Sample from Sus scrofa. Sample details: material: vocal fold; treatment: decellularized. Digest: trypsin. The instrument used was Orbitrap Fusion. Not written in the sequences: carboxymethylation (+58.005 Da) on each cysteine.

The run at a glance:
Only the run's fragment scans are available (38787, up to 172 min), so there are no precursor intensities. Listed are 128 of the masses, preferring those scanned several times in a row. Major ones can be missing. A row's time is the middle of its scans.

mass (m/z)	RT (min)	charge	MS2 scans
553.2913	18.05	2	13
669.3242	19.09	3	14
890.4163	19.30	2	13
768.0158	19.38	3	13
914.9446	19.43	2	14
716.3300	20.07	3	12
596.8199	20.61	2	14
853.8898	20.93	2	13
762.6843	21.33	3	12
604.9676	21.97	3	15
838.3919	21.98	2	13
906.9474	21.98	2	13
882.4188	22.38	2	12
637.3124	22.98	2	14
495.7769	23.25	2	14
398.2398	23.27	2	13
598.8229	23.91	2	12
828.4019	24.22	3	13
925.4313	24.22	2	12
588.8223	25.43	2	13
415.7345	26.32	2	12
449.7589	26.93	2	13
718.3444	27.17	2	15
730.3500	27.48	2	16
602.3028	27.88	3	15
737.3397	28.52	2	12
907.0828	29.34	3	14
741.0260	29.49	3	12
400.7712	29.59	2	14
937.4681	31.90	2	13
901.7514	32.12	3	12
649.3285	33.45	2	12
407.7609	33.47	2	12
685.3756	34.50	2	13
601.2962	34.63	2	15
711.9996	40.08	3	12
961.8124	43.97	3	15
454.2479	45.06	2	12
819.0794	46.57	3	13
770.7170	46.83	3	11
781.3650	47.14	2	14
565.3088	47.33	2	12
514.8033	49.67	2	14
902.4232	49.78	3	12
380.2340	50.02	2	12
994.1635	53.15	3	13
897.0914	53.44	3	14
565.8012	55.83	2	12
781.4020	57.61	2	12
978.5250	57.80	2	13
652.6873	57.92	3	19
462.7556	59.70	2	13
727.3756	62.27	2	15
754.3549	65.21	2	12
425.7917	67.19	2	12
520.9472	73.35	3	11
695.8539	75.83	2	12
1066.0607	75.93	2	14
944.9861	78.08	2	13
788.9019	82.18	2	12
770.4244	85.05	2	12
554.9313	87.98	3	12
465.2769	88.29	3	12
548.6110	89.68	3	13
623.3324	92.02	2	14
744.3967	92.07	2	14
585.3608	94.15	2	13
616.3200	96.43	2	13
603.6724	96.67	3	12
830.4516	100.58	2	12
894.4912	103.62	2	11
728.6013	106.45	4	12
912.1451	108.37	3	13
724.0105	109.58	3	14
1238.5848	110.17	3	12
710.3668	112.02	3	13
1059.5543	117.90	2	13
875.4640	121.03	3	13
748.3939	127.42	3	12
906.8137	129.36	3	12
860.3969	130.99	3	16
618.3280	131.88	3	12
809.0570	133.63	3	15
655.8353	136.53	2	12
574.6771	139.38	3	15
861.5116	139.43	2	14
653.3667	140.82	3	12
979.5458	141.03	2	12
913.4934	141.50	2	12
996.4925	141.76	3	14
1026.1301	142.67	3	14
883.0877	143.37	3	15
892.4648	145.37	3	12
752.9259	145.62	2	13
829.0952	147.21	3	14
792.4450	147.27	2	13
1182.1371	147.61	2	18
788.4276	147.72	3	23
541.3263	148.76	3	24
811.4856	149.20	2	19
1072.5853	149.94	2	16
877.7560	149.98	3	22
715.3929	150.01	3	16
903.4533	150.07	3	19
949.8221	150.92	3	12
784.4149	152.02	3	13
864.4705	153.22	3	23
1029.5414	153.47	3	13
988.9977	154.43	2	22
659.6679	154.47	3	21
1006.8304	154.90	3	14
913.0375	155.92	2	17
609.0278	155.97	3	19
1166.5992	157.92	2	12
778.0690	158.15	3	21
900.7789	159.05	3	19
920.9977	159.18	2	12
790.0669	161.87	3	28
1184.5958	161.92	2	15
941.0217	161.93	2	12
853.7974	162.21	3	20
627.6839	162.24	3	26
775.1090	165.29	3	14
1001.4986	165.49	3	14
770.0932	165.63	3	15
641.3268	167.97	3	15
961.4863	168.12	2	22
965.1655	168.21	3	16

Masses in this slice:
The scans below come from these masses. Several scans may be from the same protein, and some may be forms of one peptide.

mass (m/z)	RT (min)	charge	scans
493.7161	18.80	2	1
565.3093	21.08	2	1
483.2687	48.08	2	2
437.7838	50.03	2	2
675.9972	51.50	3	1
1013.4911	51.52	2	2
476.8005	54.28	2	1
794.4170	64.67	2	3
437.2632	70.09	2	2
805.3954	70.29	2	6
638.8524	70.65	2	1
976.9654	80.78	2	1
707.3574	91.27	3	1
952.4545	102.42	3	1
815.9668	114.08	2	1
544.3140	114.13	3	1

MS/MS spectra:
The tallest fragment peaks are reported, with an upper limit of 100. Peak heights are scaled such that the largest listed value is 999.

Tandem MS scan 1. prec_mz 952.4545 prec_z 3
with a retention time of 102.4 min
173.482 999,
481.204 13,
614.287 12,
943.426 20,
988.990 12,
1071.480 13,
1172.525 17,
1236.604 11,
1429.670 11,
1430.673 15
Peak labels:
614.287  y4
943.426  y7
1071.480  y8
1172.525  y9
1429.670  y12
1430.673  y12 iso1
Sequence: ASFTNVTETQFTVSGLTQNSQYEFR
Certainty: 0.60
Lower-ranked matches: anything else, 0.40

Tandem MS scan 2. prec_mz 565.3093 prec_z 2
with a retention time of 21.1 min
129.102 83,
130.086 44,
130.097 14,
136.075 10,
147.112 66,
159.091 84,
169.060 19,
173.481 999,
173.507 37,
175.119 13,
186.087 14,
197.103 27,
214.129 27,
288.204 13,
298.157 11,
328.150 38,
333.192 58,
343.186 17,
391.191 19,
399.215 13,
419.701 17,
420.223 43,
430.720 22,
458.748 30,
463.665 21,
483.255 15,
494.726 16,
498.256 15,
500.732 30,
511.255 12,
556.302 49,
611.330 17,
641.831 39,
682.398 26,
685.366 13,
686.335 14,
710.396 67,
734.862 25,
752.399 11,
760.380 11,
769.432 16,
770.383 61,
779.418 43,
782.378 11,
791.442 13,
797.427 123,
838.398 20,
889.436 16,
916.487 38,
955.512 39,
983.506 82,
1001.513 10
Peak labels:
129.102  y1-H2O
130.086  y1-NH3
147.112  y1
159.091  imm W
197.103  b2-NH3
214.129  b2
333.192  y2
399.215  b8²⁺
420.223  y3
458.748  y8²⁺
483.255  b9-H2O²⁺
556.302  precursor-H2O²⁺
611.330  b6
682.398  a7
710.396  b7
769.432  a8
779.418  b8-H2O
797.427  b8
916.487  y8
955.512  a9
983.506  b9
Sequence: GRPQATVSWK
Certainty: 0.99

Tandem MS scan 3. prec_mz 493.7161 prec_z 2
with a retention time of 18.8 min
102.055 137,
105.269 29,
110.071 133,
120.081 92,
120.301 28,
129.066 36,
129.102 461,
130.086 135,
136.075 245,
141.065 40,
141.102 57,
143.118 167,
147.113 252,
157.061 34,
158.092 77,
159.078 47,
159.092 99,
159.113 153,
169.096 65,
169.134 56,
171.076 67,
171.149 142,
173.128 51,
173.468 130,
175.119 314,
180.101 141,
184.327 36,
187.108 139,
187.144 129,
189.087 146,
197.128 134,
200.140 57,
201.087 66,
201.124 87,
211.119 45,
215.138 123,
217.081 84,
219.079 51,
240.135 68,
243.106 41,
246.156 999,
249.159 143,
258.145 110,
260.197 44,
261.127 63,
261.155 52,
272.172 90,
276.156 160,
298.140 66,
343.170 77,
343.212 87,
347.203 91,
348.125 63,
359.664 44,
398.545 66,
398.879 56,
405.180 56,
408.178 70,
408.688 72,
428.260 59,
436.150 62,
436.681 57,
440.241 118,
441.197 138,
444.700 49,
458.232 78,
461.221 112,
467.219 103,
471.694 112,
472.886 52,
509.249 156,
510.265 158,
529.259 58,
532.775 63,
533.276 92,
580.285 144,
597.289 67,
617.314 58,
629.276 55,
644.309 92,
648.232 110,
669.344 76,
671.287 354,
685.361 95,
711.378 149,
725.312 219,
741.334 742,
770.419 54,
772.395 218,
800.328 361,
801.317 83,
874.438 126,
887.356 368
Peak labels:
102.055  imm E
136.075  imm Y
158.092  y1-NH3
159.113  a2
169.096  b2-H2O
175.119  y1
187.108  b2
246.156  y2
298.140  b3-H2O
347.203  y3
510.265  y4
671.287  y5
800.328  y6
887.356  y7
Sequence: VSECYTAR
Certainty: 0.99

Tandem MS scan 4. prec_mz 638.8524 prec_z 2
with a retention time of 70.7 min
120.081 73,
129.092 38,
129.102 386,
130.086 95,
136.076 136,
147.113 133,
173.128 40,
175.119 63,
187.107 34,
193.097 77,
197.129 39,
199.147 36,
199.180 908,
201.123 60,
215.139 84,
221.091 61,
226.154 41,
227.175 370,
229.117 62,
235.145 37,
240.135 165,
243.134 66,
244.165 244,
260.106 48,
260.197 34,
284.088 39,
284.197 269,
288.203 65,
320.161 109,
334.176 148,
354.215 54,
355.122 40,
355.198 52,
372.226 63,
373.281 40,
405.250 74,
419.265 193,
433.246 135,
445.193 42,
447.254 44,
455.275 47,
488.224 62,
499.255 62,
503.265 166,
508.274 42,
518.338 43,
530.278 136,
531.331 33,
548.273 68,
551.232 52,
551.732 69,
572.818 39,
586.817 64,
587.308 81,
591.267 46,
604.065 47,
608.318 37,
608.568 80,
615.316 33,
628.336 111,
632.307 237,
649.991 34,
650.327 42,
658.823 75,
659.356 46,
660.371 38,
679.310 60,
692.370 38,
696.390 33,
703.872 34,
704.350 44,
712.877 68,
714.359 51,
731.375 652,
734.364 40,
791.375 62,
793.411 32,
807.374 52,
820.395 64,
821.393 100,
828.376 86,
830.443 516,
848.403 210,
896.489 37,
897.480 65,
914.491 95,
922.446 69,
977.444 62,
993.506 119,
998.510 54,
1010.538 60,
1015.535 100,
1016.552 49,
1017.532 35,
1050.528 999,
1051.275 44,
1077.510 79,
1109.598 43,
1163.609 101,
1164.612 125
Peak labels:
129.102  y1-H2O
130.086  y1-NH3
136.076  imm Y
147.113  y1
193.097  int(GY-CO)
199.180  a2
201.123  int(VE-CO)
221.091  int(GY)
226.154  y2-H2O
227.175  b2
229.117  int(VE)
244.165  y2
260.106  int(MQ)
284.197  b3
320.161  int(GYV)
334.176  int(LGY)
354.215  y3-H2O
355.198  y3-NH3
372.226  y3
433.246  int(LGYV)
503.265  y4
632.307  y5
731.375  y6
830.443  y7
993.506  y8
1015.535  b9-H2O
1050.528  y9
1163.609  y10
1164.612  y10 iso1
Sequence: ILGYVVEMQPK
Certainty: 0.99

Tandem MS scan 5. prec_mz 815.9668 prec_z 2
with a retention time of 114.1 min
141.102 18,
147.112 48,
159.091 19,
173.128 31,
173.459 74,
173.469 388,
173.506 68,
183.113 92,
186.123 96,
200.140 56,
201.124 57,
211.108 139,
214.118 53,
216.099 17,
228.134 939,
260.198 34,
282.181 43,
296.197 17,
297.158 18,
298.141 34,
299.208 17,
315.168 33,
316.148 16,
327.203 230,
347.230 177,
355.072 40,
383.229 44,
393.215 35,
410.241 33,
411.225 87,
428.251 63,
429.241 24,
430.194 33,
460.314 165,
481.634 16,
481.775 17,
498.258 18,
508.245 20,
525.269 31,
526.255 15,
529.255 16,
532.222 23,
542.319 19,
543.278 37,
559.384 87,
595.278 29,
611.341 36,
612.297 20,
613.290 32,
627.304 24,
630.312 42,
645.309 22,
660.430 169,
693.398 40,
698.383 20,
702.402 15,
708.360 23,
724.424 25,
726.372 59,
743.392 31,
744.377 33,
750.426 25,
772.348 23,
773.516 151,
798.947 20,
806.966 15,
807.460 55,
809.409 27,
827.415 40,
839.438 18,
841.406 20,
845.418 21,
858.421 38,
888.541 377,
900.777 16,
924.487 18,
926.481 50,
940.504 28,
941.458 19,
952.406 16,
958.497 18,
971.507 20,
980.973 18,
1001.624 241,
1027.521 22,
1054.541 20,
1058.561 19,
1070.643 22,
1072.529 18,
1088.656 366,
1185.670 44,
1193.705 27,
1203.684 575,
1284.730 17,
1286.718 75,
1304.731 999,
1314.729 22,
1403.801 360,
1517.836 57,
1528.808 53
Peak labels:
147.112  y1
173.128  int(VT-CO)
183.113  int(VT-H2O)
186.123  int(NV-CO)
200.140  a2
201.124  int(VT)
211.108  b2-NH3
214.118  int(NV)
228.134  b2
260.198  y2
297.158  int(NVT-H2O)
298.141  int(VTD-H2O)
299.208  a3
315.168  int(NVT)
316.148  int(VTD)
327.203  b3
347.230  y3
410.241  b4-H2O
411.225  b4-NH3
428.251  b4
430.194  int(NVTD)
460.314  y4
525.269  b5-H2O
526.255  b5-NH3
543.278  b5
559.384  y5
612.297  b6-H2O
613.290  b6-NH3
630.312  b6
660.430  y6
693.398  y13-H2O²⁺
702.402  y13²⁺
726.372  b7-NH3
743.392  b7
750.426  y14-H2O²⁺
773.516  y7
806.966  precursor-H2O²⁺
807.460  precursor-NH3²⁺
858.421  b8
888.541  y8
971.507  b9
1001.624  y9
1054.541  b10-H2O
1070.643  y10-H2O
1088.656  y10
1185.670  y11-H2O
1203.684  y11
1286.718  y12-H2O
1304.731  y12
1403.801  y13
1517.836  y14
Sequence: INVTDSLDLTVLSIK
Certainty: 0.99

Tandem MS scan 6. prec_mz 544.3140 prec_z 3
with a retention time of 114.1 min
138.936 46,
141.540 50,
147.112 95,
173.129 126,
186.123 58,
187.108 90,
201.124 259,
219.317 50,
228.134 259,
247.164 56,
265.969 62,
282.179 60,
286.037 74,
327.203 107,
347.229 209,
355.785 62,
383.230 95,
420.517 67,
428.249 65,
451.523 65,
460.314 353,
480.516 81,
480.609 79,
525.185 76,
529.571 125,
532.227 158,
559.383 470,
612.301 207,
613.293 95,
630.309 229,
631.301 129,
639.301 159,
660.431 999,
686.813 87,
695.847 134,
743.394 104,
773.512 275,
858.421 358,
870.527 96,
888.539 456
The same neutral mass as scan 5, at another charge and at about the same time. The peaks in common include scan 5's b8, y1, y3, y4, y5, y6, y7 and y8.
Peak labels:
147.112  y1
173.129  int(VT-CO)
201.124  int(VT)
228.134  b2
327.203  b3
347.229  y3
428.249  b4
460.314  y4
559.383  y5
612.301  b6-H2O
630.309  b6
660.431  y6
743.394  b7
773.512  y7
858.421  b8
870.527  y8-H2O
888.539  y8
Sequence: INVTDSLDLTVLSIK
Certainty: 0.99

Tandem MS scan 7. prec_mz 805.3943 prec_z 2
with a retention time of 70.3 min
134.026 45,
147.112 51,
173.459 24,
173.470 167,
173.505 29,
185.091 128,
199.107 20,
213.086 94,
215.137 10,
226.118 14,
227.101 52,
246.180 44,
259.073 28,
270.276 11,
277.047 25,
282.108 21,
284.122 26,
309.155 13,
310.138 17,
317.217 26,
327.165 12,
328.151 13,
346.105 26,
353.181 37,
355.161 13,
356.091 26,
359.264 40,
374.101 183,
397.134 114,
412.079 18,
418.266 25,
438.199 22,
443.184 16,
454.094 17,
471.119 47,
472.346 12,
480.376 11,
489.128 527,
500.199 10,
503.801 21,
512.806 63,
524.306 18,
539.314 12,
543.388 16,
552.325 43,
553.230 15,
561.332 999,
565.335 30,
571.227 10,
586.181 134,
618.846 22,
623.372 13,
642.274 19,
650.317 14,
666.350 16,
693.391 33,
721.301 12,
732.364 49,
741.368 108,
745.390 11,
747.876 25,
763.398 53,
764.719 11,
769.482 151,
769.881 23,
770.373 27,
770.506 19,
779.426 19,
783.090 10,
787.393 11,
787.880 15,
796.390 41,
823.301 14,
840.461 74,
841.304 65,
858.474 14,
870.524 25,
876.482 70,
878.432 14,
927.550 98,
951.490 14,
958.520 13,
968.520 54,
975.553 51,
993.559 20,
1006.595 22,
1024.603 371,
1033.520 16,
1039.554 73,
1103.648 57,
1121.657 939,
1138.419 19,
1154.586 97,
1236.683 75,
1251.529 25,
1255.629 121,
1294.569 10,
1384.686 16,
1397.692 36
Peak labels:
147.112  y1
185.091  a2
199.107  int(TP)
213.086  b2
227.101  int(PE)
246.180  y2
259.073  int(PC)
277.047  int(CD)
310.138  int(DPP)
328.151  int(TPE)
346.105  a3
353.181  int(PPGT)
356.091  b3-H2O
359.264  y3
374.101  b3
471.119  b4-H2O
472.346  y4
489.128  b4
503.801  y10-H2O²⁺
512.806  y10²⁺
524.306  int(PEAII)
543.388  y5
552.325  y11-H2O²⁺
561.332  y11²⁺
586.181  b5
618.846  y12²⁺
623.372  int(PEAIIV)
747.876  y14²⁺
769.482  y7
796.390  precursor-H2O²⁺
823.301  b8-H2O
841.304  b8
870.524  y8
927.550  y9
1006.595  y10-H2O
1024.603  y10
1103.648  y11-H2O
1121.657  y11
1236.683  y12
1251.529  b12
1397.692  y13
Sequence: DPCDPPGTPEAIIVK
Certainty: 0.99
Probable second peptide in the scan: AGPETDAQFQFTGIK (2+), giving b3 226.118, y3 317.217, b4 355.161, y4 418.266, y5 565.335, b7 642.274, y6 693.391, y7 840.461, y8 968.520, y9 1039.554, y10 1154.586, y11 1255.629

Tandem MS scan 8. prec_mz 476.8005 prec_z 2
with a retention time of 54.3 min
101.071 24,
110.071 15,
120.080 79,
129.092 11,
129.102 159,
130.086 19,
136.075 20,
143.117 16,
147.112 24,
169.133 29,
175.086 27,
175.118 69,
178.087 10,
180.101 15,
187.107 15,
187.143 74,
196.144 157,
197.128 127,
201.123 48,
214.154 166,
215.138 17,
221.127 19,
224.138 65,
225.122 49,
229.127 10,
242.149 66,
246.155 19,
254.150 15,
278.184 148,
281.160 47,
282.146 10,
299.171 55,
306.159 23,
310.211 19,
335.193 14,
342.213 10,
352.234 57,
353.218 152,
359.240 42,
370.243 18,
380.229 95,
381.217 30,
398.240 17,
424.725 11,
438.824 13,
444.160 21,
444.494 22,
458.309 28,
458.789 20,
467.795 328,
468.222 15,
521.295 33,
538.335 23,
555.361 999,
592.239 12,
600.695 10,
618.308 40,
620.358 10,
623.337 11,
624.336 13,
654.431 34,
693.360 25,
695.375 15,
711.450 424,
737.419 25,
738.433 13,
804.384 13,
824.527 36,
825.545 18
Peak labels:
101.071  a1
169.133  int(VP-CO)
175.118  y1
197.128  int(VP)
214.154  a2
224.138  b2-H2O
225.122  b2-NH3
229.127  y2-NH3
242.149  b2
246.155  y2
254.150  int(GVP)
278.184  y5²⁺
281.160  b3-H2O
282.146  b3-NH3
299.171  b3
310.211  int(PVI)
342.213  y3-NH3
353.218  int(GVPV)
359.240  y3
370.243  a4
380.229  b4-H2O
381.217  b4-NH3
398.240  b4
458.309  y4
467.795  precursor-H2O²⁺
538.335  y5-NH3
555.361  y5
654.431  y6
711.450  y7
824.527  y8
Sequence: QLGVPVIAR
Certainty: 0.99

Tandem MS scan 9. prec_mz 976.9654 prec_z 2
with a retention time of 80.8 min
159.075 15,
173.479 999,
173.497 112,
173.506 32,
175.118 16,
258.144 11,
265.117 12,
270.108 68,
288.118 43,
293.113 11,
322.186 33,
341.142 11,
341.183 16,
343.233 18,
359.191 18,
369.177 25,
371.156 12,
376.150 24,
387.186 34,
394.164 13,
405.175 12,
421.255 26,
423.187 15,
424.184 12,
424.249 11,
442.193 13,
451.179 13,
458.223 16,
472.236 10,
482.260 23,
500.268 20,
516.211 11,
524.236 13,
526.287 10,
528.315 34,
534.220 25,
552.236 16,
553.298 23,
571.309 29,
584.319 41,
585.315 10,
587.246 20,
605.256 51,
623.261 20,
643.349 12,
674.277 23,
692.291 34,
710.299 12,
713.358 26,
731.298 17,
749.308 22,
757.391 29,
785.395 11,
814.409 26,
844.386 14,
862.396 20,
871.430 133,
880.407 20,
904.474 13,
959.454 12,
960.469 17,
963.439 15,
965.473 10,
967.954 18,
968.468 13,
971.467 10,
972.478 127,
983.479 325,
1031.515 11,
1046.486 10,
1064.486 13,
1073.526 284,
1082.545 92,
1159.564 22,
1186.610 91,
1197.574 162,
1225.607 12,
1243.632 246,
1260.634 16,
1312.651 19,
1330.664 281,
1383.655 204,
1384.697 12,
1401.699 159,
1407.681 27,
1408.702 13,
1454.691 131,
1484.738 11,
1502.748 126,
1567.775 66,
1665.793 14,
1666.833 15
Peak labels:
159.075  b2
175.118  y1
258.144  int(SGL)
265.117  int(YT)
270.108  b3-H2O
288.118  b3
293.113  int(EY)
322.186  y2
359.191  int(SGLT)
376.150  int(TEY-H2O)
394.164  int(TEY)
421.255  y3
423.187  a4
451.179  b4
534.220  b5-H2O
584.319  y4
605.256  b6-H2O
623.261  b6
692.291  b7-H2O
710.299  b7
713.358  y5
749.308  b8-H2O
814.409  y6
862.396  b9-H2O
871.430  y7
880.407  b9
963.439  b10-H2O
967.954  precursor-H2O²⁺
972.478  y8
1064.486  b11-H2O
1073.526  y9
1186.610  y10
1243.632  y11
1312.651  y12-H2O
1330.664  y12
1401.699  y13
1484.738  y14-H2O
1502.748  y14
Sequence: GTEYTASGLTTGTEYVFR
Certainty: 0.99
Probable second peptide in the scan: ESAVLAWDVPENDGGAPVK (2+), giving y3 343.233, b4 387.186, b5 500.268, y6 528.315, b6 571.309, b7 757.391, y10 983.479, y11 1082.545, b11 1197.574, y13 1383.655, y14 1454.691, y15 1567.775, y16 1666.833

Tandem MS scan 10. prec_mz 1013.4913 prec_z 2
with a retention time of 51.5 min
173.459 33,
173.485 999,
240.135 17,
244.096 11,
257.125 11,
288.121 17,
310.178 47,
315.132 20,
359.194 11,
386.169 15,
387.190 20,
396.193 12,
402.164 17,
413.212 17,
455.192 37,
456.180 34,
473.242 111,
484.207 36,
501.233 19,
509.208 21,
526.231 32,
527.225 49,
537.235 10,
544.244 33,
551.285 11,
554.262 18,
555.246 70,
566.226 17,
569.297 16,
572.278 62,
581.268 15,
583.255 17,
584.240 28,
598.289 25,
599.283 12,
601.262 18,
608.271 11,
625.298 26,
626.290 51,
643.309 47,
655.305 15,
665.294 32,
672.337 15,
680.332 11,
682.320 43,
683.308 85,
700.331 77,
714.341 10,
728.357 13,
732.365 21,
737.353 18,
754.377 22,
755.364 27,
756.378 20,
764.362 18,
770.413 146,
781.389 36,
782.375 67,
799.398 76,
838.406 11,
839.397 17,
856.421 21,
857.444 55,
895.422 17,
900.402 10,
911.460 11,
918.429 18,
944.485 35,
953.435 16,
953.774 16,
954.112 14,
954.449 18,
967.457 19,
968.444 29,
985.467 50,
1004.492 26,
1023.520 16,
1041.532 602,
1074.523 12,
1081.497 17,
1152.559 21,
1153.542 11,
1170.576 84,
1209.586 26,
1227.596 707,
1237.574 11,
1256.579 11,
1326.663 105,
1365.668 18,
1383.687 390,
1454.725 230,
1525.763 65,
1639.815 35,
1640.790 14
Peak labels:
240.135  b3-H2O
244.096  int(EN)
257.125  int(NAA)
288.121  int(SAE)
310.178  y2
315.132  int(AEN)
359.194  a4
386.169  int(AENA)
387.190  b4
402.164  int(SAEN)
473.242  y3
484.207  b5-NH3
501.233  b5
554.262  b6-H2O
555.246  b6-NH3
569.297  int(PSSPTV)
625.298  b7-H2O
643.309  b7
672.337  a8
682.320  b8-H2O
683.308  b8-NH3
700.331  b8
754.377  y15-H2O²⁺
770.413  y6
781.389  b9-H2O
782.375  b9-NH3
799.398  b9
838.406  b10-H2O
839.397  b10-NH3
856.421  b10
857.444  y7
944.485  y8
967.457  b11-H2O
968.444  b11-NH3
985.467  b11
1004.492  precursor-H2O²⁺
1023.520  y9-H2O
1041.532  y9
1152.559  y10-H2O
1153.542  y10-NH3
1170.576  y10
1209.586  y11-H2O
1227.596  y11
1256.579  b14
1326.663  y12
1365.668  y13-H2O
1383.687  y13
1454.725  y14
1525.763  y15
1639.815  y16
Sequence: VSAENAAGVGEPSSPTVYYK
Certainty: 0.99

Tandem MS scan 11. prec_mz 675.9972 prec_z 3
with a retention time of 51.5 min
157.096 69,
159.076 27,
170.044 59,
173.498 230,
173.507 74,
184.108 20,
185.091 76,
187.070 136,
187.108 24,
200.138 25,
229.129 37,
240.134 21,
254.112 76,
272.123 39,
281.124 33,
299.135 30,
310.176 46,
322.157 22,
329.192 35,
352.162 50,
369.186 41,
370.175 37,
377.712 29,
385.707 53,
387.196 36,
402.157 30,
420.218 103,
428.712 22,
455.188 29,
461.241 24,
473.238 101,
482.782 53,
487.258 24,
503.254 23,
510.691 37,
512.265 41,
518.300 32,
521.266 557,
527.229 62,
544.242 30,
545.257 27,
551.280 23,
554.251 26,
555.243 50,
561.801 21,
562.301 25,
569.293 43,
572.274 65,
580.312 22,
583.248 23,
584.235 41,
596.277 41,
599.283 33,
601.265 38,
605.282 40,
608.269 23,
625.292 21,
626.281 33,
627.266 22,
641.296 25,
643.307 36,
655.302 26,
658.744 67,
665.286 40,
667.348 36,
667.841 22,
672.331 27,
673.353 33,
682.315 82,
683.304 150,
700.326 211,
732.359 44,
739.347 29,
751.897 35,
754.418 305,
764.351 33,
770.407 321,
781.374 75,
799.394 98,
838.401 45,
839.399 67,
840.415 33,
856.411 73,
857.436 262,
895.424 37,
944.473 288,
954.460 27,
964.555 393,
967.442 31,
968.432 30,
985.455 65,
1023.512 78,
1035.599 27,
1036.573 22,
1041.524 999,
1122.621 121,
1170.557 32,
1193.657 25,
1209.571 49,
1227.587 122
The same neutral mass as scan 10, at another charge and at about the same time. The peaks in common include that scan's y2, y3, y6, y7, y8, y9, y10 and y11.
Peak labels:
157.096  int(GV)
159.076  int(SA)
185.091  int(PS)
187.070  int(GE)
187.108  b2
240.134  b3-H2O
254.112  int(PSS-H2O)
272.123  int(PSS)
310.176  y2
385.707  y6²⁺
420.218  y7-H2O²⁺
461.241  int(PTVY)
473.238  y3
512.265  y9-H2O²⁺
521.266  y9²⁺
554.251  b6-H2O
555.243  b6-NH3
569.293  int(PSSPTV)
572.274  b6
625.292  b7-H2O
626.281  b7-NH3
643.307  b7
672.331  a8
673.353  y5
682.315  b8-H2O
683.304  b8-NH3
700.326  b8
770.407  y6
781.374  b9-H2O
799.394  b9
838.401  b10-H2O
839.399  b10-NH3
840.415  y7-NH3
856.411  b10
857.436  y7
944.473  y8
967.442  b11-H2O
968.432  b11-NH3
985.455  b11
1023.512  y9-H2O
1041.524  y9
1170.557  y10
1209.571  y11-H2O
1227.587  y11
Sequence: VSAENAAGVGEPSSPTVYYK
Certainty: 0.99

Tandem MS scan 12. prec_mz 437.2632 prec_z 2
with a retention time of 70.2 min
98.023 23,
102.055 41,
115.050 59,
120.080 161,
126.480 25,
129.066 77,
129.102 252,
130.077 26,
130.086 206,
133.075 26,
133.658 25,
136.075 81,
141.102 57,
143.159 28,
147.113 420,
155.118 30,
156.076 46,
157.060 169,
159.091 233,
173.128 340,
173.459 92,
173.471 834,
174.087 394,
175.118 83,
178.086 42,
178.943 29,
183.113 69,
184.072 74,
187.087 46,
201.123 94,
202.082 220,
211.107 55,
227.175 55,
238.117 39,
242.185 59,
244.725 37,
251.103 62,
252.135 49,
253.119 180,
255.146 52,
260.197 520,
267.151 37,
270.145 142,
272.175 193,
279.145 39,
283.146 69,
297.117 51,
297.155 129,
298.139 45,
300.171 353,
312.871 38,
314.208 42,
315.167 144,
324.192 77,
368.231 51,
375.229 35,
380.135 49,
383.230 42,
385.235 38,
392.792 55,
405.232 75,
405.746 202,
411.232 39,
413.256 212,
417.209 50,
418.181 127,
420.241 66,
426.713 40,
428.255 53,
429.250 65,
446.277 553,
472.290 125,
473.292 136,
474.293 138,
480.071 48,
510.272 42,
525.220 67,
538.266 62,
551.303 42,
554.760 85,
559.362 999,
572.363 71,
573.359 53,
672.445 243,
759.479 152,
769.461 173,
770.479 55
Peak labels:
129.102  y1-H2O
130.086  y1-NH3
147.113  y1
159.091  imm W
173.128  int(SI-CO)
174.087  a2
183.113  int(SI-H2O)
184.072  b2-H2O
201.123  int(SI)
202.082  b2
227.175  int(IL)
242.185  y2-H2O
260.197  y2
272.175  int(LW-CO)
297.155  b3-H2O
298.139  b3-NH3
300.171  int(LW)
314.208  int(SIL)
315.167  b3
413.256  int(ILW)
428.255  b4
429.250  y3-NH3
446.277  y3
559.362  y4
672.445  y5
759.479  y6
Sequence: NSILWIK
Certainty: 0.99

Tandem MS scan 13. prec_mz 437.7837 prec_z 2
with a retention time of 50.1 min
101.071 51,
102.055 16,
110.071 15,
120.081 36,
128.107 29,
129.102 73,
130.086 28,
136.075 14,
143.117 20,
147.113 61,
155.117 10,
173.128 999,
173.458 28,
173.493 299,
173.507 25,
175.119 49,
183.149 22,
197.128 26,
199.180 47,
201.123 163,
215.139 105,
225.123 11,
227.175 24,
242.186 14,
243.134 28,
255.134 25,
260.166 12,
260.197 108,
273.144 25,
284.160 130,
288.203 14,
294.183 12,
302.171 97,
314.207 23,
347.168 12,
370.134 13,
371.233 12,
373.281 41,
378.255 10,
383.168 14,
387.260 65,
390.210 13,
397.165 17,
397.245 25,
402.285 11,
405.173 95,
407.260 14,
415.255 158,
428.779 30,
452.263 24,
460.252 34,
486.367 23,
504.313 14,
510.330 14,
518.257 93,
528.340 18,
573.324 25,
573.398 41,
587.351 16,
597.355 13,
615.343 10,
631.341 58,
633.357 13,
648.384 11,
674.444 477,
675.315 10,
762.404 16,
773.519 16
Peak labels:
129.102  y1-H2O
130.086  y1-NH3
147.113  y1
173.128  a2
199.180  int(LI-CO)
201.123  b2
227.175  int(LI)
242.186  y2-H2O
260.197  y2
284.160  b3-H2O
302.171  b3
314.207  int(SLI)
373.281  y3
378.255  y7-H2O²⁺
387.260  y7²⁺
415.255  int(TSLI)
428.779  precursor-H2O²⁺
486.367  y4
573.398  y5
597.355  b6-H2O
674.444  y6
773.519  y7
Sequence: TVTSLIIK
Certainty: 0.99

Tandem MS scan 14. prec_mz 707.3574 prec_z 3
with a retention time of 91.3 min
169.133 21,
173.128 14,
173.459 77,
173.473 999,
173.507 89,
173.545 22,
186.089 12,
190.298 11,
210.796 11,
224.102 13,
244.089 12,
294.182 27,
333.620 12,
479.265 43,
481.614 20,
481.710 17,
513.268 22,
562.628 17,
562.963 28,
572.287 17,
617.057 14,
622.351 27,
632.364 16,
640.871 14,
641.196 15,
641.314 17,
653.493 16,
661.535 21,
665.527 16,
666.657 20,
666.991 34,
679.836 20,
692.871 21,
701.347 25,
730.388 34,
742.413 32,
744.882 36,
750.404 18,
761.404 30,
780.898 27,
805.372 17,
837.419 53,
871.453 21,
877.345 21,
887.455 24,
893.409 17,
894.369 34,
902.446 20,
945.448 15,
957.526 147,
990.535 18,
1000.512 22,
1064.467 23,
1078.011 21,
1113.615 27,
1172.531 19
Peak labels:
479.265  y9²⁺
632.364  y6
701.347  precursor-H2O³⁺
761.404  y7
877.345  b8-NH3
894.369  b8
957.526  y9
1064.467  b10
1113.615  y11
Sequence: VM[Oxidation]AENEFGIGVPVETVDAVK
Certainty: 0.90

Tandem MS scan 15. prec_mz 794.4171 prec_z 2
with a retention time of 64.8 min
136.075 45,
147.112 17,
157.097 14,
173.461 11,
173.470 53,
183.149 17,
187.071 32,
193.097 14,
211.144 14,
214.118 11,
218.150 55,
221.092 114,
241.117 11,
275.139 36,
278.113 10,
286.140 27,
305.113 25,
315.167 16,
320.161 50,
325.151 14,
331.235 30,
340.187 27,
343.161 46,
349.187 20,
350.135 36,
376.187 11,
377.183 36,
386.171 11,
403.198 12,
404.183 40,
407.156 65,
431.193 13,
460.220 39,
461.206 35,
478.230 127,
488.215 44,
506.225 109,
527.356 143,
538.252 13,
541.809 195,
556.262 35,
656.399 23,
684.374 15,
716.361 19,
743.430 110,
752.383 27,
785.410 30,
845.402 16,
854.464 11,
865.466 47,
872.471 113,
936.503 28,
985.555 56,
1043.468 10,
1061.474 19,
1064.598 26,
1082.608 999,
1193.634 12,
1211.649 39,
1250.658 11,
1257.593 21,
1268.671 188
Peak labels:
136.075  imm Y
147.112  y1
157.097  int(GV)
183.149  int(PL-CO)
187.071  int(GE)
193.097  a2
211.144  int(PL)
214.118  int(GVG)
218.150  y2
221.092  b2
286.140  int(VGE)
320.161  b3
331.235  y3
340.187  int(EPL)
343.161  int(GVGE)
349.187  a4
377.183  b4
478.230  a5
488.215  b5-H2O
506.225  b5
527.356  y5
541.809  y10²⁺
556.262  int(PLESE)
656.399  y6
684.374  y13²⁺
716.361  b7
743.430  y7
785.410  precursor-H2O²⁺
845.402  b8
854.464  y8-H2O
872.471  y8
985.555  y9
1043.468  b10-H2O
1061.474  b10
1064.598  y10-H2O
1082.608  y10
1193.634  y11-H2O
1211.649  y11
1250.658  y12-H2O
1257.593  b12
1268.671  y12
Sequence: YGVGEPLESEPVIAK
Certainty: 0.99

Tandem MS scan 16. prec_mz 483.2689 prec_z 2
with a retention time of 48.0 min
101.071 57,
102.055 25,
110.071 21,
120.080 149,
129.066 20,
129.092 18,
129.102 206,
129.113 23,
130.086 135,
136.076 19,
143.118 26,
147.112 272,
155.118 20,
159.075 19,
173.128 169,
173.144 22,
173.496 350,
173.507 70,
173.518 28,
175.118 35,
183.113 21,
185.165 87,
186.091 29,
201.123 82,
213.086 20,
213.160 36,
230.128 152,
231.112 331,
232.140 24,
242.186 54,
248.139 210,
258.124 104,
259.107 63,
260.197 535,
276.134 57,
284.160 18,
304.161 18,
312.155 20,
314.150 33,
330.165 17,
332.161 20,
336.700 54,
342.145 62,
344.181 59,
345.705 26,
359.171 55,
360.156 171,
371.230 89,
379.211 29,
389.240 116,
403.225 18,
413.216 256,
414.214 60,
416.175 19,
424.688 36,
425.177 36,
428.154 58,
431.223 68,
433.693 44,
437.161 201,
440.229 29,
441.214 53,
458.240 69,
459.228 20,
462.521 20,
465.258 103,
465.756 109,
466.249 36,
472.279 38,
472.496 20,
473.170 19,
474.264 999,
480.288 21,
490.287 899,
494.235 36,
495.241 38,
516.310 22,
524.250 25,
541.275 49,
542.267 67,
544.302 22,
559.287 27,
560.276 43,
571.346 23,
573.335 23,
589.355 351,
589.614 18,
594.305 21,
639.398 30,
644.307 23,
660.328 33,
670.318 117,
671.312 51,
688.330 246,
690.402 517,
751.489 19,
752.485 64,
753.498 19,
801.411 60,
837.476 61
Peak labels:
101.071  a1
102.055  imm E
120.080  imm F
129.102  y1-H2O
130.086  y1-NH3
147.112  y1
173.128  int(TV-CO)
183.113  int(TV-H2O)
201.123  int(TV)
242.186  y2-H2O
248.139  a2
258.124  b2-H2O
259.107  b2-NH3
260.197  y2
276.134  b2
312.155  int(VTE-H2O)
330.165  int(VTE)
336.700  y6-H2O²⁺
344.181  int(TEL)
345.705  y6²⁺
359.171  b3-H2O
360.156  b3-NH3
371.230  y3-H2O
389.240  y3
458.240  b4-H2O
459.228  b4-NH3
472.279  y4-H2O
474.264  precursor-H2O²⁺
490.287  y4
559.287  b5-H2O
560.276  b5-NH3
571.346  y5-H2O
589.355  y5
688.330  b6-H2O
690.402  y6
801.411  b7-H2O
837.476  y7
Sequence: QFTVTELK
Certainty: 0.99

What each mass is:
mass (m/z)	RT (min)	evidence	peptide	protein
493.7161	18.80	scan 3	VSECYTAR	Titin (A0A480SN35)
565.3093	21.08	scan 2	GRPQATVSWK	Titin (A0A480SN35)
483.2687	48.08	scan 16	QFTVTELK	Titin (A0A480SN35)
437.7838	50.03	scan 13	TVTSLIIK	Titin (A0A480SN35)
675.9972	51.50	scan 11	VSAENAAGVGEPSSPTVYYK	Titin (A0A480SN35)
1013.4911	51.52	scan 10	VSAENAAGVGEPSSPTVYYK	Titin (A0A480SN35)
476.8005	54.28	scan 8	QLGVPVIAR	Titin (A0A480SN35)
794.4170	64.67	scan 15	YGVGEPLESEPVIAK	Titin (A0A480SN35)
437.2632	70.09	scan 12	NSILWIK	Titin (A0A480SN35)
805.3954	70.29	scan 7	DPCDPPGTPEAIIVK	Titin (A0A480SN35)
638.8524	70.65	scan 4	ILGYVVEMQPK	Titin (A0A480SN35)
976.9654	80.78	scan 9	GTEYTASGLTTGTEYVFR	Titin (A0A480SN35)
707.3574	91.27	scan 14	VM[Oxidation]AENEFGIGVPVETVDAVK	Titin (A0A480SN35)
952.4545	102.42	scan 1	ASFTNVTETQFTVSGLTQNSQYEFR (uncertain)	Titin (A0A480SN35), if the peptide is right
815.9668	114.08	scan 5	INVTDSLDLTVLSIK	Titin (A0A480SN35)
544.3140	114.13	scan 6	INVTDSLDLTVLSIK	Titin (A0A480SN35)

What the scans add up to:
- Scans 2, 3, 4, 5, 6, 7, 8, 9, 10, 11, 12, 13, 14, 15 and 16: 13 peptides of Titin (A0A480SN35). These scans cover residues 17204-17211, 17492-17506, 18051-18065, 18294-18308, 18668-18687, 18964-18983, 19019-19029, 19322-19328, 19837-19844, 20156-20164, 20195-20204, 20223-20230 and 20914-20931 of its 28113 residues. Scan 1 may belong here too.